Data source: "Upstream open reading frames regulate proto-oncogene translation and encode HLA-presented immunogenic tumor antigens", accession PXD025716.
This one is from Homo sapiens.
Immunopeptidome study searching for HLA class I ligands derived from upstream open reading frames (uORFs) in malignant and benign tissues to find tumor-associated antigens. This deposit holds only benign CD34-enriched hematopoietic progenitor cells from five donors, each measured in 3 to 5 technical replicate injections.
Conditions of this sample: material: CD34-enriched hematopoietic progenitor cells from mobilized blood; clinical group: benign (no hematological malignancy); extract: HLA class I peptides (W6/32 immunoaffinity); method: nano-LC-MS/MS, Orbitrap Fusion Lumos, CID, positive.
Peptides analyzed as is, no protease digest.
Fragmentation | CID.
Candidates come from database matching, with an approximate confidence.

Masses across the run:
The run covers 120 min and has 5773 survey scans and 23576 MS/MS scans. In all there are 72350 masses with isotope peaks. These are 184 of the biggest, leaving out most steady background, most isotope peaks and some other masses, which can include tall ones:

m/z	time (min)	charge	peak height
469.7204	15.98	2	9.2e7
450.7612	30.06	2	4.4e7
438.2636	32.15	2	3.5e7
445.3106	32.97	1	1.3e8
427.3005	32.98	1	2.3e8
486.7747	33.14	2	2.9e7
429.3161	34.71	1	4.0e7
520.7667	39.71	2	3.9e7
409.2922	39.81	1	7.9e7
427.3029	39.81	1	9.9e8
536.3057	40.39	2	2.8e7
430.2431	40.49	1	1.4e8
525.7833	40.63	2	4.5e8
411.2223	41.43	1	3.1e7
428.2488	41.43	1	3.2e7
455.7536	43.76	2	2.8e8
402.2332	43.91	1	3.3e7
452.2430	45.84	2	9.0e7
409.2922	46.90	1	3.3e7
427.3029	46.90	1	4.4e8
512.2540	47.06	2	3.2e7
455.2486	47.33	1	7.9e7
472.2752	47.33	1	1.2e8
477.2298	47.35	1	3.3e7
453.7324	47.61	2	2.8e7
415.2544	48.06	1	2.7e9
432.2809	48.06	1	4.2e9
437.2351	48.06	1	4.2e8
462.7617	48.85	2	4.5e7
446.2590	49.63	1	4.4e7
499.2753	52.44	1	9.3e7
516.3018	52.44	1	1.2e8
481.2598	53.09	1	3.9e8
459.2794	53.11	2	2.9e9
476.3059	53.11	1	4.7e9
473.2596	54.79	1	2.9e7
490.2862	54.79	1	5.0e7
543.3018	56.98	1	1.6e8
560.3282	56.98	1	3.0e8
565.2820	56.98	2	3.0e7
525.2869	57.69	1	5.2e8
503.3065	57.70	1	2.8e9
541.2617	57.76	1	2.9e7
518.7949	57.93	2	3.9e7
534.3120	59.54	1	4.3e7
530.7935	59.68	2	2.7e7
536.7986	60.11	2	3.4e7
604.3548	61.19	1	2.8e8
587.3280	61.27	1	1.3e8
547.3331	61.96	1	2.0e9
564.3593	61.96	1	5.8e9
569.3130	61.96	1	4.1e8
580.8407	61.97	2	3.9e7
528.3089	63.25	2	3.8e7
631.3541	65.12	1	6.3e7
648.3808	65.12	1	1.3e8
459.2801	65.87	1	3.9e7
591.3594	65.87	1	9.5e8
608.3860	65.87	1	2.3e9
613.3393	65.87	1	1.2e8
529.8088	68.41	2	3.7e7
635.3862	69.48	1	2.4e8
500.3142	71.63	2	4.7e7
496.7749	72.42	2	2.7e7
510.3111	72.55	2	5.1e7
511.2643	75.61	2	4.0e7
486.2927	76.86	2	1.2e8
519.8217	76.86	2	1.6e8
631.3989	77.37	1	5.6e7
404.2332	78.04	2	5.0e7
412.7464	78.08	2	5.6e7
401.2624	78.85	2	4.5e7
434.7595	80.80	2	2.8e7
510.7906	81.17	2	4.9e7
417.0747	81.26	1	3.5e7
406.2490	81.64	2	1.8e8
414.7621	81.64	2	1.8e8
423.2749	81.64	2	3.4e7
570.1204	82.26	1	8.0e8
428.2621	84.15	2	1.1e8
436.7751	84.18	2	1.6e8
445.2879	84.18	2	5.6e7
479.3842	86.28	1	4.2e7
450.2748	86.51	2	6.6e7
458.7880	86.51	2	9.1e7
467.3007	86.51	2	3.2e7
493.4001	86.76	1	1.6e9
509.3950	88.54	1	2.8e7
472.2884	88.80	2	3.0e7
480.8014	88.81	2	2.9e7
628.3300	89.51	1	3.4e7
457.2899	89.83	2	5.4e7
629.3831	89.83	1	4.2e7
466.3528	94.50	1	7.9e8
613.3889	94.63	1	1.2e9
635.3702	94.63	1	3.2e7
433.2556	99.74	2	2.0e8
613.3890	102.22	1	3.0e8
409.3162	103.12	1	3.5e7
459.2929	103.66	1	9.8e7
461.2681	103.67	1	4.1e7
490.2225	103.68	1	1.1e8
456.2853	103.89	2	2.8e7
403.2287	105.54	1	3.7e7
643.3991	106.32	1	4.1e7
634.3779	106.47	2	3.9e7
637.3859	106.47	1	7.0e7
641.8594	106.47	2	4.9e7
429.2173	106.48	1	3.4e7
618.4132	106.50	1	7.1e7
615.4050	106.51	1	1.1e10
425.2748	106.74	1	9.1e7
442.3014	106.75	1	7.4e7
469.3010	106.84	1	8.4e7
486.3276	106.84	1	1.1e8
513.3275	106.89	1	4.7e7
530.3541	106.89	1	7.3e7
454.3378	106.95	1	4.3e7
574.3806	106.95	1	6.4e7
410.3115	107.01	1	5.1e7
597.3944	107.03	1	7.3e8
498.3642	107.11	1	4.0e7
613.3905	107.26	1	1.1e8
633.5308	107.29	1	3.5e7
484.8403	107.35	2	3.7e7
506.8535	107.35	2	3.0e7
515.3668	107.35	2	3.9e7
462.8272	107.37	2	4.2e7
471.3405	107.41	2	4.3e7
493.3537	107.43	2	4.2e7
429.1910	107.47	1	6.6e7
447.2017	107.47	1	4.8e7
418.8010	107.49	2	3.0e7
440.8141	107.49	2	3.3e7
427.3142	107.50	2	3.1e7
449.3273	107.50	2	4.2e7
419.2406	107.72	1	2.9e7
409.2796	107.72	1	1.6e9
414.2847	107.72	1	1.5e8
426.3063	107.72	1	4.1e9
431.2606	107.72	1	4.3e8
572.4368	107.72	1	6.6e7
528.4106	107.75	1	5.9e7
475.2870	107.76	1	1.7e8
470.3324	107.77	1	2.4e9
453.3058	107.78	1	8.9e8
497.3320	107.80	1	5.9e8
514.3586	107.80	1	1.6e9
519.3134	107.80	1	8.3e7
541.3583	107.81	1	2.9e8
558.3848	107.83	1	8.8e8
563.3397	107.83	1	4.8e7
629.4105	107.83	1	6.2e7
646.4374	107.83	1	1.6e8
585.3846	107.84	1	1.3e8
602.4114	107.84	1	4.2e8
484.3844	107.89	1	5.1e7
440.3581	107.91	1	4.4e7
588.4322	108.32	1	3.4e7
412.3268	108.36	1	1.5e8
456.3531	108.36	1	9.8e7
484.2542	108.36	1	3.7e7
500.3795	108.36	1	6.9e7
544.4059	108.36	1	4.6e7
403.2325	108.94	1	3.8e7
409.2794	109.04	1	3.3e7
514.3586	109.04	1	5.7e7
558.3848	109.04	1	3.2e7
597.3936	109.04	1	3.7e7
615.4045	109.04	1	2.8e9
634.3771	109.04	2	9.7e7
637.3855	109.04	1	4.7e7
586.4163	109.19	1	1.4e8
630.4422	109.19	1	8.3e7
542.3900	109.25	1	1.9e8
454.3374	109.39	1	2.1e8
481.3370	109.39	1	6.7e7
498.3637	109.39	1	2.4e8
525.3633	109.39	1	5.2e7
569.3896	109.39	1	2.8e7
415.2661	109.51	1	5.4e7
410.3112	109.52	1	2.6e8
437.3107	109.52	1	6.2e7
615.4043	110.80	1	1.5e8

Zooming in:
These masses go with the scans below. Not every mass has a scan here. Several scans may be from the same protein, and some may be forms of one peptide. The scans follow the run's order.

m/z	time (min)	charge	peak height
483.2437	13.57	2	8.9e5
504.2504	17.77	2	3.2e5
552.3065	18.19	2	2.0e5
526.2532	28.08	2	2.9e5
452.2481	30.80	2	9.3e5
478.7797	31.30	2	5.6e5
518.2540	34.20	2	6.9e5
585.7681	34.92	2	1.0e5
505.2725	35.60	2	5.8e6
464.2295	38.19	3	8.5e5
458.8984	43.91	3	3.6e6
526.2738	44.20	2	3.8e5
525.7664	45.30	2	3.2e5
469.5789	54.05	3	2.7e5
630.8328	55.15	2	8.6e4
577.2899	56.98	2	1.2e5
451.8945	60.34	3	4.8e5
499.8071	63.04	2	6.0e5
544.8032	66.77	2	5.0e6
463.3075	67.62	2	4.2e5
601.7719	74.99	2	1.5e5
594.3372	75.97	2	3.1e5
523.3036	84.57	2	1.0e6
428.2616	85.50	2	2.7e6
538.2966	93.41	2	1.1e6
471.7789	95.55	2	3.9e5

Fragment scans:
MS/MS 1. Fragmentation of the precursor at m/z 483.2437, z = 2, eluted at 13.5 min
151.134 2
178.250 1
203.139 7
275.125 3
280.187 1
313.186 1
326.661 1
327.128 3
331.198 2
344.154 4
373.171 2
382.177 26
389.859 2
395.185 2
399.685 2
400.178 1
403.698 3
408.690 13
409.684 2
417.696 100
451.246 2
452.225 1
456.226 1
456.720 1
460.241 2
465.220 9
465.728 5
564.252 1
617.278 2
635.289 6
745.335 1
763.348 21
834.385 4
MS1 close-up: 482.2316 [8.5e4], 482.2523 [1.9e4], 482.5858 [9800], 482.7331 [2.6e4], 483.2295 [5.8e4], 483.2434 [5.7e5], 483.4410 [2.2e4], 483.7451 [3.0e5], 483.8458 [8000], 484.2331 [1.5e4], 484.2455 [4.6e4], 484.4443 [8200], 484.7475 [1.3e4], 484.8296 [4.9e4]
Ions assigned:
y2	203.139
y3	331.198
b2	275.125
b5	564.252
b6	635.289
b7	763.348
b7^2+	382.177
b8	834.385
b8^2+	417.696
y3-H2O	313.186
b6-H2O	617.278
b7-H2O	745.335
b7-H2O^2+	373.171
b8-H2O^2+	408.690
Rank 1: HHTTSAQAL 99%
Source protein: Inactive histone-lysine N-methyltransferase 2E (KMT2E, Q8IZD2)

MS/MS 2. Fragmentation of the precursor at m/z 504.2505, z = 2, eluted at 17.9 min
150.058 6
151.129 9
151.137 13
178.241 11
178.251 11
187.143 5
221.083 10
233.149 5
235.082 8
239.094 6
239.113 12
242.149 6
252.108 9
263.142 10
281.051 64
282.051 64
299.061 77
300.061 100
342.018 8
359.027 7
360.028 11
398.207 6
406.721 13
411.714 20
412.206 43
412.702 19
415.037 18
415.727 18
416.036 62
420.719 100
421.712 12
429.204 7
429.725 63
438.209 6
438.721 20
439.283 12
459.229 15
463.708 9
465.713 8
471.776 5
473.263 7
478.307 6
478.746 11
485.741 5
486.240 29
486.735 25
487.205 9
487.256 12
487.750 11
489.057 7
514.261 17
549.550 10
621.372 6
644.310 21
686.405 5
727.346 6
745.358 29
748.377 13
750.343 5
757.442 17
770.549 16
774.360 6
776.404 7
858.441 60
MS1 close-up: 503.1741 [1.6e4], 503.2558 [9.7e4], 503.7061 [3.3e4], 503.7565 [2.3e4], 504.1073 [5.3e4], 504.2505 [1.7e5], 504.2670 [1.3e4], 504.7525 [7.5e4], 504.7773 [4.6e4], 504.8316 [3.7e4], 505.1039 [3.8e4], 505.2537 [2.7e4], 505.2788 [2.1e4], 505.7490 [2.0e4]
Ions assigned:
y1	150.058
y2	263.142
y7	750.343
b4	459.229
b6	644.310
b7	745.358
b8	858.441
b8^2+	429.725
b7-H2O	727.346
b8-H2O^2+	420.719
Rank 1: TRSNGQTIM 99%
Source protein: Rho guanine nucleotide exchange factor 6 (ARHGEF6, Q15052)

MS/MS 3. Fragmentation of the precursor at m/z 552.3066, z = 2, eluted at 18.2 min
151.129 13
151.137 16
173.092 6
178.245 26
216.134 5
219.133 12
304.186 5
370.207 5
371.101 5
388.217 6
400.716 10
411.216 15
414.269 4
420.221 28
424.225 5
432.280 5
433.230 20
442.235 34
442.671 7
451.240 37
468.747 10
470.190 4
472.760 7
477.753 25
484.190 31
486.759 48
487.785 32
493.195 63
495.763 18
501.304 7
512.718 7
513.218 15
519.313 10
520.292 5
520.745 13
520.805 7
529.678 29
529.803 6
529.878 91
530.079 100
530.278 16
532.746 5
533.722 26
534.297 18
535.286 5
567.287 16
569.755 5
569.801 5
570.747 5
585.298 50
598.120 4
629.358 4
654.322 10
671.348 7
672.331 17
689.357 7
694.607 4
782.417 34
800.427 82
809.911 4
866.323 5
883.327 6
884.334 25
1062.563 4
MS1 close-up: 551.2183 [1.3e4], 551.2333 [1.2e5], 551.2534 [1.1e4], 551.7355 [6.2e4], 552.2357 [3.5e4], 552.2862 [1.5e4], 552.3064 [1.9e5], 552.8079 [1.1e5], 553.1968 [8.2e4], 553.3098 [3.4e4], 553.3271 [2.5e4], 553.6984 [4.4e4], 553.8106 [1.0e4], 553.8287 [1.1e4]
Ions assigned:
y3	304.186
y4	432.280
y5	519.313
y9^2+	487.785
b5	585.298
b6	672.331
b7	800.427
b7^2+	400.716
b8^2+	451.240
b9^2+	486.759
y4-H2O	414.269
y5-H2O	501.304
b5-H2O	567.287
b6-H2O	654.322
b7-H2O	782.417
b8-H2O^2+	442.235
b9-H2O^2+	477.753
SKTA internal	388.217
Rank 1: EREAVSKTAL 98%
Source protein: RE1-silencing transcription factor (REST, Q13127)

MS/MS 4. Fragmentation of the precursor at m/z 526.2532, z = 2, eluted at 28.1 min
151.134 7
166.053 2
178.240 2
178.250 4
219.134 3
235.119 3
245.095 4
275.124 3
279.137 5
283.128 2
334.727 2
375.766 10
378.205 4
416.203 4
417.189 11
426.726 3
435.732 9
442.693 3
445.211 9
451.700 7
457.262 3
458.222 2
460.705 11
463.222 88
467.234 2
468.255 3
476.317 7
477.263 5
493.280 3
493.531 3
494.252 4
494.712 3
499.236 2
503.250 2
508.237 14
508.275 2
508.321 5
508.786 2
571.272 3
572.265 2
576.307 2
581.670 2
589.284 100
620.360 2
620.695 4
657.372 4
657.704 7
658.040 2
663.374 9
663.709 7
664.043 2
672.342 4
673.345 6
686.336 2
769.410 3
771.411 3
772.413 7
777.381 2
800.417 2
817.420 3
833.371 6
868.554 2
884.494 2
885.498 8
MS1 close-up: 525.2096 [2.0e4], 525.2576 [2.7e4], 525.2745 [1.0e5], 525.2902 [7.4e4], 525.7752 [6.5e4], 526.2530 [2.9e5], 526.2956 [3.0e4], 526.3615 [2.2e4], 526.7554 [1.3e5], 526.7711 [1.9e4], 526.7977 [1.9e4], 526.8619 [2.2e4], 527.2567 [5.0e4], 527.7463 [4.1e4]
Ions assigned:
y2	219.134
y4	463.222
y5	576.307
y7	777.381
b2	275.124
b5	589.284
b6	686.336
b7	833.371
b7^2+	417.189
b8^2+	460.705
y4-H2O	445.211
y6-H2O	672.342
b5-H2O	571.272
b8-H2O^2+	451.700
p-CH4SO^2+	494.252
PM(ox) internal	245.095
Rank 1: HHSNIPM(ox)SL 99%
Source protein: Ubiquitin carboxyl-terminal hydrolase 34 (USP34, Q70CQ2)

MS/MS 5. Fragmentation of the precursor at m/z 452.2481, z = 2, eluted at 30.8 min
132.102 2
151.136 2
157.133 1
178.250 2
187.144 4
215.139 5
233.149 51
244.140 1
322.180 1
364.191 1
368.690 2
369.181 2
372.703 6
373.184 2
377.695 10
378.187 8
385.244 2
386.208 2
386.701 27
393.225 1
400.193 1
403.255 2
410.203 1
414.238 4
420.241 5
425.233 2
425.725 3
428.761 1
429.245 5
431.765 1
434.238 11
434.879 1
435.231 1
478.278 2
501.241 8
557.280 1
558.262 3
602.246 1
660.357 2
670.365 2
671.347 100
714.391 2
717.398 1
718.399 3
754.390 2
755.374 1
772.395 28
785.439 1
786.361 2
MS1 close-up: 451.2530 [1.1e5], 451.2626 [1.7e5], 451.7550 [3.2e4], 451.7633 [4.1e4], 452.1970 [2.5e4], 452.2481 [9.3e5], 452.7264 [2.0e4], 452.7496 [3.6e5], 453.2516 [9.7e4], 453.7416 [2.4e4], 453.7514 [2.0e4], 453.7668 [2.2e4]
Ions assigned:
y1	132.102
y2	233.149
y4	403.255
y6	660.357
b2	244.140
b3	373.184
b4	501.241
b5	558.262
b6	671.347
b7	772.395
b7^2+	386.701
y2-H2O	215.139
y4-H2O	385.244
b7-H2O	754.390
b7-NH3	755.374
b7-H2O^2+	377.695
b7-NH3^2+	378.187
Rank 1: SREQGITL 99%
Source protein: Mitotic spindle assembly checkpoint protein MAD2A (MAD2L1, Q13257)

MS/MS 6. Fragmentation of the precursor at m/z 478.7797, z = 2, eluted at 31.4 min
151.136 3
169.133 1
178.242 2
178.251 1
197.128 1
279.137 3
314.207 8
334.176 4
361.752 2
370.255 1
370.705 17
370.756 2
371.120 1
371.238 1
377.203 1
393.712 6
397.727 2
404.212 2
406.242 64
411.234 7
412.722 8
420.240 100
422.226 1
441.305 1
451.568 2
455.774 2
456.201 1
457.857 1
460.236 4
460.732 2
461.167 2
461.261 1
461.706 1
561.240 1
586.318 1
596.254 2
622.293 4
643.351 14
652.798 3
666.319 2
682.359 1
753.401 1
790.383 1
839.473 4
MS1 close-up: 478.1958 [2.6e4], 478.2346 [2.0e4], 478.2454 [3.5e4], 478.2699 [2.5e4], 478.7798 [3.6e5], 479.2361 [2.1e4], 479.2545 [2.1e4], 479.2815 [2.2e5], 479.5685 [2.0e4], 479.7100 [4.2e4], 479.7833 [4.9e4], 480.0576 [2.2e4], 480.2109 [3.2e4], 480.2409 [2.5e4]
Ions assigned:
y3	314.207
y6	586.318
b3	371.238
b6	643.351
b7^2+	370.705
b8	839.473
b8^2+	420.240
b8-H2O^2+	411.234
PV-CO internal	169.133
PV internal	197.128
Rank 1: TRITGNPVV 99%
Source protein: Helicase MOV-10 (MOV10, Q9HCE1)

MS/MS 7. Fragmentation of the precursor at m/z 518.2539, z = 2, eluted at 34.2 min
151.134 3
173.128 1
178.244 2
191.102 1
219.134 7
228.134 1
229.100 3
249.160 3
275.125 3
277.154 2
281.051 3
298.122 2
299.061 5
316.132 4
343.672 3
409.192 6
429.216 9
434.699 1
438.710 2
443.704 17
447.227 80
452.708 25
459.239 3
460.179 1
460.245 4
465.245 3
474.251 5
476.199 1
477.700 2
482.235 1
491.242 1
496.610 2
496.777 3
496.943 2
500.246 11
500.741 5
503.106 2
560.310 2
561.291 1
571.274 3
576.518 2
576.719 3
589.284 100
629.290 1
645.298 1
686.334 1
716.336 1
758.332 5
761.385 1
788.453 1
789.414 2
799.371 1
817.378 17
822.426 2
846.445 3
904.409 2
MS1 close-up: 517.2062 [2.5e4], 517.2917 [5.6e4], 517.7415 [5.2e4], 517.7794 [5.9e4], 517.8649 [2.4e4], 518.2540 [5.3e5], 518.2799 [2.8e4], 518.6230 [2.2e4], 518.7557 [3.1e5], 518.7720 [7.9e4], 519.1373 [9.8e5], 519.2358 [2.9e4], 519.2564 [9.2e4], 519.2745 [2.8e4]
Compared with scan 4, the neutral mass is about 16.00 Da lighter. Recurring here: that scan's b2, b5, b6 and y2. Moved by the same mass, divided by the ion's charge: scan 4's b7 to 817.378, b7^2+ to 409.192, b8^2+ to 452.708, y4 to 447.227, y5 to 560.310.
Ions assigned:
y2	219.134
y4	447.227
y5	560.310
y7	761.385
b2	275.125
b4	476.199
b5	589.284
b6	686.334
b6^2+	343.672
b7	817.378
b7^2+	409.192
b8	904.409
b8^2+	452.708
y4-H2O	429.216
b5-H2O	571.274
b7-H2O	799.371
b8-H2O^2+	443.704
a5	561.291
NI internal	228.134
PM internal	229.100
PMS-H2O internal	298.122
PMS internal	316.132
Rank 1: HHSNIPMSL 99%
Source protein: Ubiquitin carboxyl-terminal hydrolase 34 (USP34, Q70CQ2)

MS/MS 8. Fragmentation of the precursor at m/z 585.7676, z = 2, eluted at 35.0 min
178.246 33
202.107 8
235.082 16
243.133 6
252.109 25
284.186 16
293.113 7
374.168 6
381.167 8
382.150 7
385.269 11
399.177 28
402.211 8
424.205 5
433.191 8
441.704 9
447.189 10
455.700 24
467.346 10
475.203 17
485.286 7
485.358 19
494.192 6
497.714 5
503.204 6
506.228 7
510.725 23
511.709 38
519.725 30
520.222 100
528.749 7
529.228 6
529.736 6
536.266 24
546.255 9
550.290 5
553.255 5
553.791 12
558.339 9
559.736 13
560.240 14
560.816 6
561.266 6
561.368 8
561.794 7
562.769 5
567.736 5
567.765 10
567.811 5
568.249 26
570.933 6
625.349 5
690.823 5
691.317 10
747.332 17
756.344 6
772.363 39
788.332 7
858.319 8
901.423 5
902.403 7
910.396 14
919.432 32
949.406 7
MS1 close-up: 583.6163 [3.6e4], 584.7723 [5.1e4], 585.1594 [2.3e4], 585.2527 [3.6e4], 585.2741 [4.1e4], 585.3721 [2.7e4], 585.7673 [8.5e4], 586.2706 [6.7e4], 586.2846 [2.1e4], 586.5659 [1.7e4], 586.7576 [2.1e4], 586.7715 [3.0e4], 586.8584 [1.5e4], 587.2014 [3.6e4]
Ions assigned:
y3	424.205
y4	561.266
y6	772.363
y7	919.432
y8^2+	528.749
b2	252.109
b3	399.177
b6	747.332
b6^2+	374.168
b7	910.396
b7^2+	455.700
b8^2+	520.222
y2-H2O	243.133
y7-H2O	901.423
y7-NH3	902.403
b2-NH3	235.082
b3-H2O	381.167
b3-NH3	382.150
b7-NH3^2+	447.189
b8-NH3^2+	511.709
YE internal	293.113
Rank 1: NHFPNHYEL 99%
Source protein: Polyglutamylase complex subunit TTLL1 (TTLL1, O95922)

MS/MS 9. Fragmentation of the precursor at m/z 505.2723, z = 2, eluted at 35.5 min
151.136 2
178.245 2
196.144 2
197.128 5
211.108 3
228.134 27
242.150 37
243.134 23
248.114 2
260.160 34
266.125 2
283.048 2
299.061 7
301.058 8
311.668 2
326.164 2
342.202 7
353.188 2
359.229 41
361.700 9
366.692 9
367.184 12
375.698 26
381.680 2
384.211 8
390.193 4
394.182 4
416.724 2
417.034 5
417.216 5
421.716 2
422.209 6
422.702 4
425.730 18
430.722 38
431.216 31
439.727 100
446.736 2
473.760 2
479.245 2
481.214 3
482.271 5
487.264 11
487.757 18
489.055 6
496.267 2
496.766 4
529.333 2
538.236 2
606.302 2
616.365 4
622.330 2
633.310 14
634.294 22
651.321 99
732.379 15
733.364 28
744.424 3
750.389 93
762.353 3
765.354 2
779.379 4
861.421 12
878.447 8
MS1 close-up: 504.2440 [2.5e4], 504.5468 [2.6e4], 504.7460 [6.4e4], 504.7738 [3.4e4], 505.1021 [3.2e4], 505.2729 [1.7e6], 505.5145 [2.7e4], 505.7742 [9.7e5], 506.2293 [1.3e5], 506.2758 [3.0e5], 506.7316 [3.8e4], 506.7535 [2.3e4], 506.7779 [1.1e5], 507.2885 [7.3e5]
Ions assigned:
y2	260.160
y3	359.229
y5	529.333
y6	616.365
y7	744.424
b2	266.125
b3	394.182
b4	481.214
b5	538.236
b6	651.321
b6^2+	326.164
b7	750.389
b7^2+	375.698
b8	878.447
b8^2+	439.727
y2-H2O	242.150
y2-NH3	243.134
y3-NH3	342.202
b2-H2O	248.114
b6-H2O	633.310
b6-NH3	634.294
b7-H2O	732.379
b7-NH3	733.364
b7-H2O^2+	366.692
b7-NH3^2+	367.184
b8-NH3	861.421
b8-H2O^2+	430.722
b8-NH3^2+	431.216
p-H2O^2+	496.267
p-NH3^2+	496.766
VQ internal	228.134
Rank 1: QHQSGIVQL 90%
Source protein: Angio-associated migratory cell protein (AAMP, Q13685)

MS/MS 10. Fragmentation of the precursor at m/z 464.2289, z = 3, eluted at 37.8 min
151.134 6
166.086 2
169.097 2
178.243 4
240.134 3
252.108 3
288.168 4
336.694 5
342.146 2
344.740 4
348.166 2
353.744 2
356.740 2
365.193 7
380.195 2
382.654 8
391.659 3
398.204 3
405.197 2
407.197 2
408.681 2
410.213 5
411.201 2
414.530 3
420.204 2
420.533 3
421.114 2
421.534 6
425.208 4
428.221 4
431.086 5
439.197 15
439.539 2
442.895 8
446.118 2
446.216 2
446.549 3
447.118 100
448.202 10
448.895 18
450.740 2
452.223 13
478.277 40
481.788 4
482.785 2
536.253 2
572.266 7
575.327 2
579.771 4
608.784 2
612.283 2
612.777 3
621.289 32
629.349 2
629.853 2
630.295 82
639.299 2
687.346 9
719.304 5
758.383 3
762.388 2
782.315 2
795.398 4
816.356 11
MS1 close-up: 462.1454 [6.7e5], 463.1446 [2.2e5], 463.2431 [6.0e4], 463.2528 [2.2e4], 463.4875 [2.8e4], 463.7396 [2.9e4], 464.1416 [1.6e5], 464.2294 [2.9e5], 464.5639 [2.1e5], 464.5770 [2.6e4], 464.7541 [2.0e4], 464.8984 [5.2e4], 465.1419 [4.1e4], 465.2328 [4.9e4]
Ions assigned:
y5	572.266
y6	719.304
y7	816.356
y7^2+	408.681
b2	252.108
b3	365.193
b4	478.277
b5	575.327
b5^2+	288.168
b6^2+	336.694
b7^2+	410.213
b9^2+	536.253
b10^2+	579.771
b11^2+	630.295
y8-H2O^2+	448.202
b3-NH3	348.166
b11-H2O^2+	621.289
p-CH4SO^3+	442.895
PPM(ox) internal	342.146
Rank 1: NHILPPM(ox)DHSTI 99%
Source protein: Calponin-2 (CNN2, Q99439)

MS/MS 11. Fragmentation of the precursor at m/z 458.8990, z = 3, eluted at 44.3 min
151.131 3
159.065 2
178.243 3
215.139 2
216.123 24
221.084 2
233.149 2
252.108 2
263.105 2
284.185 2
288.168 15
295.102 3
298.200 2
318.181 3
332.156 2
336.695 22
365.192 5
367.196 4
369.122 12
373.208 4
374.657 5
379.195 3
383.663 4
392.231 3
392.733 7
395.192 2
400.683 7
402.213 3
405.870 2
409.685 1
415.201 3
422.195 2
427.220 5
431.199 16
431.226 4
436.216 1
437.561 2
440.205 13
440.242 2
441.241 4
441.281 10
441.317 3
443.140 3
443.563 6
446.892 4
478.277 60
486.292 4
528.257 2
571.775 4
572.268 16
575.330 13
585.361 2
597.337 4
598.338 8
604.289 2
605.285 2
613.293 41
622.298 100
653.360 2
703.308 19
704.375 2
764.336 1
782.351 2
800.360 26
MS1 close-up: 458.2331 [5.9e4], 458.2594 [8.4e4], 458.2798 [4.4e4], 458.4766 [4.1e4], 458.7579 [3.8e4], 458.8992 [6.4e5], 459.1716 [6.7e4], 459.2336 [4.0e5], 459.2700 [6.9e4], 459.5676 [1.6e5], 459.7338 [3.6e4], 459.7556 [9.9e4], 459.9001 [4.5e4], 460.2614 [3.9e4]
Relative to scan 10, the neutral mass is about 15.99 Da lighter. The peaks in common include scan 10's b2, b3, b4, b5, b5^2+, b6^2+ and y5. Shifted by that mass, divided by the ion's charge: scan 10's b7^2+ to 402.213, b9^2+ to 528.257, b10^2+ to 571.775, b11^2+ to 622.298, y6 to 703.308.
Ions assigned:
y2	233.149
y5	572.268
y6	703.308
y7	800.360
y7^2+	400.683
b2	252.108
b3	365.192
b4	478.277
b5	575.330
b5^2+	288.168
b6^2+	336.695
b7^2+	402.213
b9^2+	528.257
b10^2+	571.775
b11^2+	622.298
y2-H2O	215.139
y7-H2O	782.351
y8-H2O^2+	440.205
b11-H2O^2+	613.293
Rank 1: NHILPPMDHSTI 99%
Source protein: Calponin-2 (CNN2, Q99439)

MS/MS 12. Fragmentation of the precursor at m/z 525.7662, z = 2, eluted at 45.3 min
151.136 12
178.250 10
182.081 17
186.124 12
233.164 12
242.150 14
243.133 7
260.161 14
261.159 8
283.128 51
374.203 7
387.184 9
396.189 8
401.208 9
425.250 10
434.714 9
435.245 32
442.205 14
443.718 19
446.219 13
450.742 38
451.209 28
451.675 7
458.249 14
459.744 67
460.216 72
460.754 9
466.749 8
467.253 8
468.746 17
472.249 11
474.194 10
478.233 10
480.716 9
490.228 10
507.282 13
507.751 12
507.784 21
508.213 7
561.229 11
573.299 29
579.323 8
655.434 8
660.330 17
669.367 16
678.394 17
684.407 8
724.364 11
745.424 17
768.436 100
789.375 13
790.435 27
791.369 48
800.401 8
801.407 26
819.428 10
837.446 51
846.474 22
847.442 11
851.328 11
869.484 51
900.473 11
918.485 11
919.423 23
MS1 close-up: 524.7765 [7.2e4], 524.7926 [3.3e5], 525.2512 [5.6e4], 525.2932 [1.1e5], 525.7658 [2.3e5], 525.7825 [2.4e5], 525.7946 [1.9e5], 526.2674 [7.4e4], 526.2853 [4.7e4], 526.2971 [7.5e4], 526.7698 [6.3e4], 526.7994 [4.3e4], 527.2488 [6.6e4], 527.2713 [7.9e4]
Ions assigned:
y2	260.161
y4	478.233
b4	472.249
b5	573.299
b6	660.330
b7	791.369
b7^2+	396.189
b8	919.423
b8^2+	460.216
y2-H2O	242.150
y2-NH3	243.133
y7-H2O	789.375
b7-H2O^2+	387.184
b8-H2O^2+	451.209
Rank 1: SRDLTSMQL 99%
Source protein: Probable phospholipid-transporting ATPase IIB (ATP9B, O43861)

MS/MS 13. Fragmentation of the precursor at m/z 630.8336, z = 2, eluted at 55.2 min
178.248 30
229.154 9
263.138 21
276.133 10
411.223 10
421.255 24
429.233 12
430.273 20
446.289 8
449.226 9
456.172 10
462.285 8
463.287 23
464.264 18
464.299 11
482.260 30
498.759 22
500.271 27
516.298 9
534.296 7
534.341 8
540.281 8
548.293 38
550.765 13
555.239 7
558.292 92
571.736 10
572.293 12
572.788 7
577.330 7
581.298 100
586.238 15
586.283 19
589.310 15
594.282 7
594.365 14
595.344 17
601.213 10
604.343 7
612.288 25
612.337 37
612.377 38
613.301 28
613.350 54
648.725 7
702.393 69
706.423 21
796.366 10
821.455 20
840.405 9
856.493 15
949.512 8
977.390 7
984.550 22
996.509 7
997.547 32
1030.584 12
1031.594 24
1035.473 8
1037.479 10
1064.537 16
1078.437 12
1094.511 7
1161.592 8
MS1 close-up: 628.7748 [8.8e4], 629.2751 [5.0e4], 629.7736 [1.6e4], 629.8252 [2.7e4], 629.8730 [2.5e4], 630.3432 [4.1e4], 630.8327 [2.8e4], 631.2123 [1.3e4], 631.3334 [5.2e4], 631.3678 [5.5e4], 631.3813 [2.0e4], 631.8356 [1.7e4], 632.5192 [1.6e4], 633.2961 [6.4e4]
Ions assigned:
y3	421.255
y4	534.341
y6	706.423
y7	821.455
y7^2+	411.223
y8	949.512
y9	1064.537
y10	1161.592
y10^2+	581.298
b5	555.239
b8	840.405
b9	996.509
b9^2+	498.759
b10^2+	548.293
y10-H2O^2+	572.293
y10-NH3^2+	572.788
PDQD internal	456.172
Rank 1: VPDQDTAIRVF 99%
Source protein: Immunoglobulin heavy constant mu (IGHM, P01871) (or a close relative)

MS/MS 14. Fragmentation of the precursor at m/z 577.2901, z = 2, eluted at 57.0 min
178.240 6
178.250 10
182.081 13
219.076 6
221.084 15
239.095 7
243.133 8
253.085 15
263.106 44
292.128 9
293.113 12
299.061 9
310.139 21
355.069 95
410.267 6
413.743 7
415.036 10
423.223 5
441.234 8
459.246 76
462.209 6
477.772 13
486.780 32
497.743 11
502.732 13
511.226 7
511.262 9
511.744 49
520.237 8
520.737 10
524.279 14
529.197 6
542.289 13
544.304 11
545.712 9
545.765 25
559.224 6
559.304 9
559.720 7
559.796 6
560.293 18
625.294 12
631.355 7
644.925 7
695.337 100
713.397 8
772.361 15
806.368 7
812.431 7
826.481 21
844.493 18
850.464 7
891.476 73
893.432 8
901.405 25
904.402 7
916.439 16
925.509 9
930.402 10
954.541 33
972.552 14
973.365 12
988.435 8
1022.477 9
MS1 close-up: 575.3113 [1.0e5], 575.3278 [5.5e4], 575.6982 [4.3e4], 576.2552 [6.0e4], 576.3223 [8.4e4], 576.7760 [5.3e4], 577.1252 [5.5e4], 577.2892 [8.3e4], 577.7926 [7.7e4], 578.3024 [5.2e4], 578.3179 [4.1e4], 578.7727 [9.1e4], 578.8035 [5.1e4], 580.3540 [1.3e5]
Ions assigned:
y4	459.246
b6	695.337
b8	893.432
b9	1022.477
b9^2+	511.744
y2-H2O	243.133
y4-H2O	441.234
b9-H2O^2+	502.732
Rank 1: MPVHMVPTEL 60%
Source protein: Lysine-specific demethylase 5B (KDM5B, Q9UGL1) (or a close relative), if the peptide is right
Probable co-eluting peptide: EVIKNFIQY/2 at m/z 577.32, with y1 182.081, y2 310.139, y3 423.223, y6 812.431, b7 844.493, y7 925.509, b8 972.552

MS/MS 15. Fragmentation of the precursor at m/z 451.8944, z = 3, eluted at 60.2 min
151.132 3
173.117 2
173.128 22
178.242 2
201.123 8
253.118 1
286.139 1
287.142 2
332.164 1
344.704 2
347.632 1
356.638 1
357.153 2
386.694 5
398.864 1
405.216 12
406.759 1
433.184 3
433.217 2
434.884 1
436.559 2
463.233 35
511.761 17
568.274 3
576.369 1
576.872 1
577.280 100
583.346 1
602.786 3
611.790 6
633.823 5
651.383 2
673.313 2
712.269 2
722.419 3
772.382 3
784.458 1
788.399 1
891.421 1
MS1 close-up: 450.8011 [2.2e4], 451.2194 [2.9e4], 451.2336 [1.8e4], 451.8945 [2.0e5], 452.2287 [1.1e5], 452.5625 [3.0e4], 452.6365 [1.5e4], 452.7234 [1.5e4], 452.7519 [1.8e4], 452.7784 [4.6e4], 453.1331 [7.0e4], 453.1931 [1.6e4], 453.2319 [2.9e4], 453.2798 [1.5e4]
Ions assigned:
y6	788.399
y7^2+	463.233
y8^2+	511.761
y9^2+	577.280
y10^2+	633.823
b2	201.123
b3	332.164
b10^2+	611.790
y9-H2O^2+	568.274
b10-H2O^2+	602.786
a2	173.128
Rank 1: SLMPHFKSMYL 99%
Source protein: Rho guanine nucleotide exchange factor 6 (ARHGEF6, Q15052)

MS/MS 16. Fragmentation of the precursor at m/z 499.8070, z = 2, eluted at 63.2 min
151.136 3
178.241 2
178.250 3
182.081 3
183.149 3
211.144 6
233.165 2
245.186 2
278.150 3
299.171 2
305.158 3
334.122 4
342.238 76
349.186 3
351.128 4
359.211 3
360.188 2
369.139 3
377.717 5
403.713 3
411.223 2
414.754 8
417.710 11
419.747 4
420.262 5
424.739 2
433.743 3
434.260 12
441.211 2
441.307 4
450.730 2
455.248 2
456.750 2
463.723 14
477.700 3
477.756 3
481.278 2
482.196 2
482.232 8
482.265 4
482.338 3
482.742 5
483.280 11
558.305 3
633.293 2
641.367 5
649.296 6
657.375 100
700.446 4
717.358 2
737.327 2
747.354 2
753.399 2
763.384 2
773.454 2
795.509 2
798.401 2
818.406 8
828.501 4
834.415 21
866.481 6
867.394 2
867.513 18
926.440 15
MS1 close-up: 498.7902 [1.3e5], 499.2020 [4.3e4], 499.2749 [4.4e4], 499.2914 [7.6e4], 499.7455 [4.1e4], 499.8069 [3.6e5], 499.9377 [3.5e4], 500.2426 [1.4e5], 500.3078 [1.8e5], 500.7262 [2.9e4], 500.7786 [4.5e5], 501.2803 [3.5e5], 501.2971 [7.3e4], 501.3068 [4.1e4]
Ions assigned:
y2	245.186
y3	342.238
y4	441.307
y6	700.446
y7	828.501
y7^2+	414.754
b3	299.171
b5	558.305
b6	657.375
b7^2+	377.717
b8	867.513
b8^2+	434.260
PL-CO internal	183.149
PL internal	211.144
KMV internal	359.211
Rank 1: GLQKMVPLL 99%
Source protein: Junction plakoglobin (JUP, P14923)

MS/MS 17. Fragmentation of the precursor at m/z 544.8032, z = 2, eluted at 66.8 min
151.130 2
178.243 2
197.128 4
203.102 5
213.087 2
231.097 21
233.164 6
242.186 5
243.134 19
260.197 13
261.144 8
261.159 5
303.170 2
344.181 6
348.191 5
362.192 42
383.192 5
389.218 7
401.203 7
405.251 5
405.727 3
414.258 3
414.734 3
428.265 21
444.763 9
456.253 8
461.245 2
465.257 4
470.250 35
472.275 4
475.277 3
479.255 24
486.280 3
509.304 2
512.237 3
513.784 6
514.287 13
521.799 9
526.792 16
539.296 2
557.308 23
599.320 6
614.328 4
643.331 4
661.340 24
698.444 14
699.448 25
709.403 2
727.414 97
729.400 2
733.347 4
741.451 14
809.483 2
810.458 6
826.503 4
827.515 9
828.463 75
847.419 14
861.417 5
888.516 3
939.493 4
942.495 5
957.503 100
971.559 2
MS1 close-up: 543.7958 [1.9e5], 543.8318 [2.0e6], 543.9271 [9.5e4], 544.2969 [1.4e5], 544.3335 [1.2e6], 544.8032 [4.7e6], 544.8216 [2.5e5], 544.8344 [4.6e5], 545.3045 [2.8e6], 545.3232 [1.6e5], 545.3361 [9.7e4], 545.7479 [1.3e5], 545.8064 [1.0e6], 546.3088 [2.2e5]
Ions assigned:
y2	261.144
y3	362.192
y4	475.277
y6	661.340
y7	847.419
b2	242.186
b3	428.265
b4	557.308
b5	614.328
b6	727.414
b7	828.463
b7^2+	414.734
b8	957.503
b8^2+	479.255
y2-H2O	243.134
y3-H2O	344.181
y5-H2O	514.287
y6-H2O	643.331
y8-H2O	942.495
b4-H2O	539.296
b6-H2O	709.403
b7-H2O	810.458
b7-H2O^2+	405.727
b8-H2O	939.493
b8-H2O^2+	470.250
TE-CO internal	203.102
TE-H2O internal	213.087
TE internal	231.097
EGLT internal	401.203
Rank 1: KLWEGLTEL 99%
Source protein: RAS guanyl-releasing protein 2 (RASGRP2, Q7LDG7)

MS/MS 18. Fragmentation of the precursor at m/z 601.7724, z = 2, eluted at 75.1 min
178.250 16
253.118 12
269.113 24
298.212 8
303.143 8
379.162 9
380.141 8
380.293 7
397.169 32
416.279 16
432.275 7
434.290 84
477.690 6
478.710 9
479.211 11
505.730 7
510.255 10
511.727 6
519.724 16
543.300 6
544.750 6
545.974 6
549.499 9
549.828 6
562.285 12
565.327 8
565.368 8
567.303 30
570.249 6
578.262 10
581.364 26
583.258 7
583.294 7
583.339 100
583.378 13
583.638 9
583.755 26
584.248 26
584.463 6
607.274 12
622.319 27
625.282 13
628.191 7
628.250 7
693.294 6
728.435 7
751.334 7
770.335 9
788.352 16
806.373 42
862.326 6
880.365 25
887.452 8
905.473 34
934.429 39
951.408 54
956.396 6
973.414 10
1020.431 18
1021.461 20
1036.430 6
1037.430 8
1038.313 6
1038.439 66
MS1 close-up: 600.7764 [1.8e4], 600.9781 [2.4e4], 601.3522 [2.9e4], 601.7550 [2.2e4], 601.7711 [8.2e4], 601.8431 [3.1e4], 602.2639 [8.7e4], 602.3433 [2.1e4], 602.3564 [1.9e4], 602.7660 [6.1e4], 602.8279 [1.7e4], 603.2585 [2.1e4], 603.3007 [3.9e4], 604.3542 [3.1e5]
Ions assigned:
y2	269.113
y3	397.169
y4	510.255
y5	625.282
y6	788.352
b4	578.262
b5	693.294
b6	806.373
b7	934.429
b8	1021.461
y3-H2O	379.162
y3-NH3	380.141
y5-H2O	607.274
y6-H2O	770.335
Rank 1: EVWYDIQSY 99%
Source protein: Neutral alpha-glucosidase AB (GANAB, Q14697)

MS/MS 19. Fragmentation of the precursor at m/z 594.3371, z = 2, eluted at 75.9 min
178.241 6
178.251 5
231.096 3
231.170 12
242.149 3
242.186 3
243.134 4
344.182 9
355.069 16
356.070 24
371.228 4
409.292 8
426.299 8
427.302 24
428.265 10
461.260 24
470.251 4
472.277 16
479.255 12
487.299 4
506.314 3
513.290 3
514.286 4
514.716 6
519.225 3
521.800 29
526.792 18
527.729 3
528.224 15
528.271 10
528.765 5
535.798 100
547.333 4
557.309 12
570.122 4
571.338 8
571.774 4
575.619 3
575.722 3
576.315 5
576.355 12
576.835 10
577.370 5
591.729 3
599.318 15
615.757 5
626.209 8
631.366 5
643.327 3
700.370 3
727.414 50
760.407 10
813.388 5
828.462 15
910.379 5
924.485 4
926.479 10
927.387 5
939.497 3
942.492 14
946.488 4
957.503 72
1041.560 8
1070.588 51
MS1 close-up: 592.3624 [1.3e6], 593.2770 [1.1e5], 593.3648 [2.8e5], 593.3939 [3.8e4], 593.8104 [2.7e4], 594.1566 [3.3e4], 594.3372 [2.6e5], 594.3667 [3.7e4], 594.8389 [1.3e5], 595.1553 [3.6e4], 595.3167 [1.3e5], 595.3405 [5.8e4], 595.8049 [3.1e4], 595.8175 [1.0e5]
Compared with scan 17, the neutral mass is about 99.07 Da heavier. Shared peaks include that scan's b2, b3, b4, b6, b7, b8 and b8^2+. Moved by the same mass: scan 17's y3 to 461.260 (y4 here), y6 to 760.407 (y7 here), y7 to 946.488 (y8 here).
Ions assigned:
y2	231.170
y4	461.260
y6	631.366
y7	760.407
y8	946.488
b2	242.186
b3	428.265
b4	557.309
b6	727.414
b7	828.462
b8	957.503
b8^2+	479.255
b9	1070.588
b9^2+	535.798
y9-H2O	1041.560
b8-H2O	939.497
b8-H2O^2+	470.251
b9-H2O^2+	526.792
TE internal	231.096
EL internal	243.134
LTE internal	344.182
Rank 1: KLWEGLTELV 99%
Source protein: RAS guanyl-releasing protein 2 (RASGRP2, Q7LDG7)

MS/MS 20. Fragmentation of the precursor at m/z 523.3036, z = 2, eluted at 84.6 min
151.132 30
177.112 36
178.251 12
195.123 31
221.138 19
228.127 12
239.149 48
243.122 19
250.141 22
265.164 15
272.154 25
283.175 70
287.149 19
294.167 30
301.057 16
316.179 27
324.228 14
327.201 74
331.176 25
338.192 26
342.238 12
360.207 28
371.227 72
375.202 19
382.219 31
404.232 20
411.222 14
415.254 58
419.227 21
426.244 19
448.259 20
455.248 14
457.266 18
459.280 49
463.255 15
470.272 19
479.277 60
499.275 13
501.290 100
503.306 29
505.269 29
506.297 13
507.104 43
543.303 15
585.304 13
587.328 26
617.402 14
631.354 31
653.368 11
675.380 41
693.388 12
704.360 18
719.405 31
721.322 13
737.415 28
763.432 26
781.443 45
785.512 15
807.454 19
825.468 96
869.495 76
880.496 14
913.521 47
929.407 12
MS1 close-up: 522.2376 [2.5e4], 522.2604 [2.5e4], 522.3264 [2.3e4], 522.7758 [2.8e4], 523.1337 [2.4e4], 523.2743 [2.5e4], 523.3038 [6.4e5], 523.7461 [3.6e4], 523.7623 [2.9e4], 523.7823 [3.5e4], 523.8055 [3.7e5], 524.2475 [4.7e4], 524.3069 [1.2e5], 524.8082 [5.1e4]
Ions assigned: none made
Rank 1: unidentified

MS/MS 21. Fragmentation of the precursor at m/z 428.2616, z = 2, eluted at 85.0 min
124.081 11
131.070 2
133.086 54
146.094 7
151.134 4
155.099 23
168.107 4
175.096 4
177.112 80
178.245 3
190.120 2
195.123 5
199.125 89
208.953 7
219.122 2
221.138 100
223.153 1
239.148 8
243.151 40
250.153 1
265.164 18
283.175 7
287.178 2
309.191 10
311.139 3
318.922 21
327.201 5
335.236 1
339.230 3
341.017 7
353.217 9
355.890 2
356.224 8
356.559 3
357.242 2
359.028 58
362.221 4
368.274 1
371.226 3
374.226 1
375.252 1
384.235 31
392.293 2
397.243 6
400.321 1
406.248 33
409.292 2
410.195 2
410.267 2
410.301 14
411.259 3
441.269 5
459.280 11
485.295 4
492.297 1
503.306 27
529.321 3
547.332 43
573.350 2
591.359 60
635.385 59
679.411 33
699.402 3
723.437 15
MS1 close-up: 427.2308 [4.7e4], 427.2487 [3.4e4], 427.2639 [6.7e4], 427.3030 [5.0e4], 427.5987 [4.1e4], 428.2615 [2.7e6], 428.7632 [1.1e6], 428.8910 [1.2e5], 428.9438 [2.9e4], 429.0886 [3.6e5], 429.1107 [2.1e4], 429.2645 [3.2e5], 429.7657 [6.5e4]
Ions assigned: none made
Rank 1: none found

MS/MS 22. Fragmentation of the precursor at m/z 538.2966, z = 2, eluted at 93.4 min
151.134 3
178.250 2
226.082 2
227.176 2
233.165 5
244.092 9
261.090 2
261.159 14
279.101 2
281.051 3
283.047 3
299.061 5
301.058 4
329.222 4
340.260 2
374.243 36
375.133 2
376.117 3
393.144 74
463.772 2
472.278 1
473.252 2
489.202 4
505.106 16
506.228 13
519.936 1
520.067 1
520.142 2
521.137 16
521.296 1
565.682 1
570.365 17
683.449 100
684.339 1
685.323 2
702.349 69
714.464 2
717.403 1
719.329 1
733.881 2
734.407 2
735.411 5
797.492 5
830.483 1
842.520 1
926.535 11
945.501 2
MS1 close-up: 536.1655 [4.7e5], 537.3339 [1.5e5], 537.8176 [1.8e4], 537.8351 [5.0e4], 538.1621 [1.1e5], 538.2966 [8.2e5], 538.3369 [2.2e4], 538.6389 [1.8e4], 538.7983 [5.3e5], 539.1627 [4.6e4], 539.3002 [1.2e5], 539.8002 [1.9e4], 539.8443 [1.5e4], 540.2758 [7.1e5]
Ions assigned:
y2	279.101
y3	393.144
y4	506.228
y6	702.349
b2	261.159
b3	374.243
b5	570.365
b6	683.449
b7	797.492
b8	926.535
y2-H2O	261.090
y3-H2O	375.133
y3-NH3	376.117
y4-NH3	489.202
y6-H2O	684.339
y6-NH3	685.323
a2	233.165
NE-H2O internal	226.082
LL internal	227.176
NE internal	244.092
Rank 1: FLLPVINEM 99%
Source protein: MORF4 family-associated protein 1 (MRFAP1, Q9Y605) (or a close relative)

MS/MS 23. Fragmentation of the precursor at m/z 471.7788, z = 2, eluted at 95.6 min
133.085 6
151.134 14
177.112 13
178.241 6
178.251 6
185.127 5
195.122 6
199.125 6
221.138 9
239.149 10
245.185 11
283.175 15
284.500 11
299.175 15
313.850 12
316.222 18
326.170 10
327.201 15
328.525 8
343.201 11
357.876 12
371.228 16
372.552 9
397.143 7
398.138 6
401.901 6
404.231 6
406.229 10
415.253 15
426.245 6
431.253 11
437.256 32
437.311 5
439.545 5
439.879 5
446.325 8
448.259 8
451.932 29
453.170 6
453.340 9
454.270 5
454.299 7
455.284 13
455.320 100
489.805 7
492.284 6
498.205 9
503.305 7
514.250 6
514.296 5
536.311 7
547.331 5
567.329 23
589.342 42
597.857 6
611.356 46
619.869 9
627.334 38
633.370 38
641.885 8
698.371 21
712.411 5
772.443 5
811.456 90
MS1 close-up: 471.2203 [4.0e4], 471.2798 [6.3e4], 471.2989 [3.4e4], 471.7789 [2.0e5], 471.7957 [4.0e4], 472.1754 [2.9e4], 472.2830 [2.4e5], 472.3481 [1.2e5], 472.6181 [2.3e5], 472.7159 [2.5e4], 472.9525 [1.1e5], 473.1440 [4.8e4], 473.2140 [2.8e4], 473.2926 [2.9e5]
Ions assigned:
y2	245.185
y3	316.222
y7	772.443
b5	514.250
b6	627.334
b7	698.371
b8	811.456
Rank 1: GLIDDIALI 85%; PMWVLALI 5%
Source protein: BTB/POZ domain-containing protein KCTD9 (KCTD9, Q7L273)

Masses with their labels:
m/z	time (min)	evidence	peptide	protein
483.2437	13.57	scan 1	HHTTSAQAL	KMT2E
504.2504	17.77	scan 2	TRSNGQTIM	ARHGEF6
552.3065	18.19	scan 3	EREAVSKTAL	REST
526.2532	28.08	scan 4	HHSNIPM(ox)SL	USP34
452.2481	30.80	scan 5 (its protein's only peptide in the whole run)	SREQGITL	MAD2L1 (rests on one peptide)
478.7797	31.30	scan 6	TRITGNPVV	MOV10
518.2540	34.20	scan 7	HHSNIPMSL	USP34
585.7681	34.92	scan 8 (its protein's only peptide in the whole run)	NHFPNHYEL	TTLL1 (rests on one peptide)
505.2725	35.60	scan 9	QHQSGIVQL	AAMP
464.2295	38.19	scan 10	NHILPPM(ox)DHSTI	CNN2
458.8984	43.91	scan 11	NHILPPMDHSTI	CNN2
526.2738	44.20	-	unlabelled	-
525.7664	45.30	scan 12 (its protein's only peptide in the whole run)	SRDLTSMQL	ATP9B (rests on one peptide)
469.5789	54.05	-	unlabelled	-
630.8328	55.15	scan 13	VPDQDTAIRVF	IGHM (or a close relative)
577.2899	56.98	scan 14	MPVHMVPTEL (uncertain)	KDM5B (or a close relative), if the peptide is right
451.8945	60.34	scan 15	SLMPHFKSMYL	ARHGEF6
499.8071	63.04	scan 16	GLQKMVPLL	JUP
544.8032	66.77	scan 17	KLWEGLTEL	RASGRP2
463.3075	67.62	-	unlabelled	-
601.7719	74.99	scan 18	EVWYDIQSY	GANAB
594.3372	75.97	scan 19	KLWEGLTELV	RASGRP2
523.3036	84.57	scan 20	unlabelled	-
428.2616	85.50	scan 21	unlabelled	-
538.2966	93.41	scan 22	FLLPVINEM	MRFAP1 (or a close relative)
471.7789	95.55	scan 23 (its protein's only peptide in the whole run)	GLIDDIALI	KCTD9 (rests on one peptide)

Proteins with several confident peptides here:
- Scans 2 and 15: 2 peptides of Rho guanine nucleotide exchange factor 6 (ARHGEF6, Q15052). These scans cover residues 322-332 and 701-709 of its 776 residues.
- Scans 17 and 19: 2 peptides of RAS guanyl-releasing protein 2 (RASGRP2, Q7LDG7). These scans cover residues 271-280 of its 609 residues.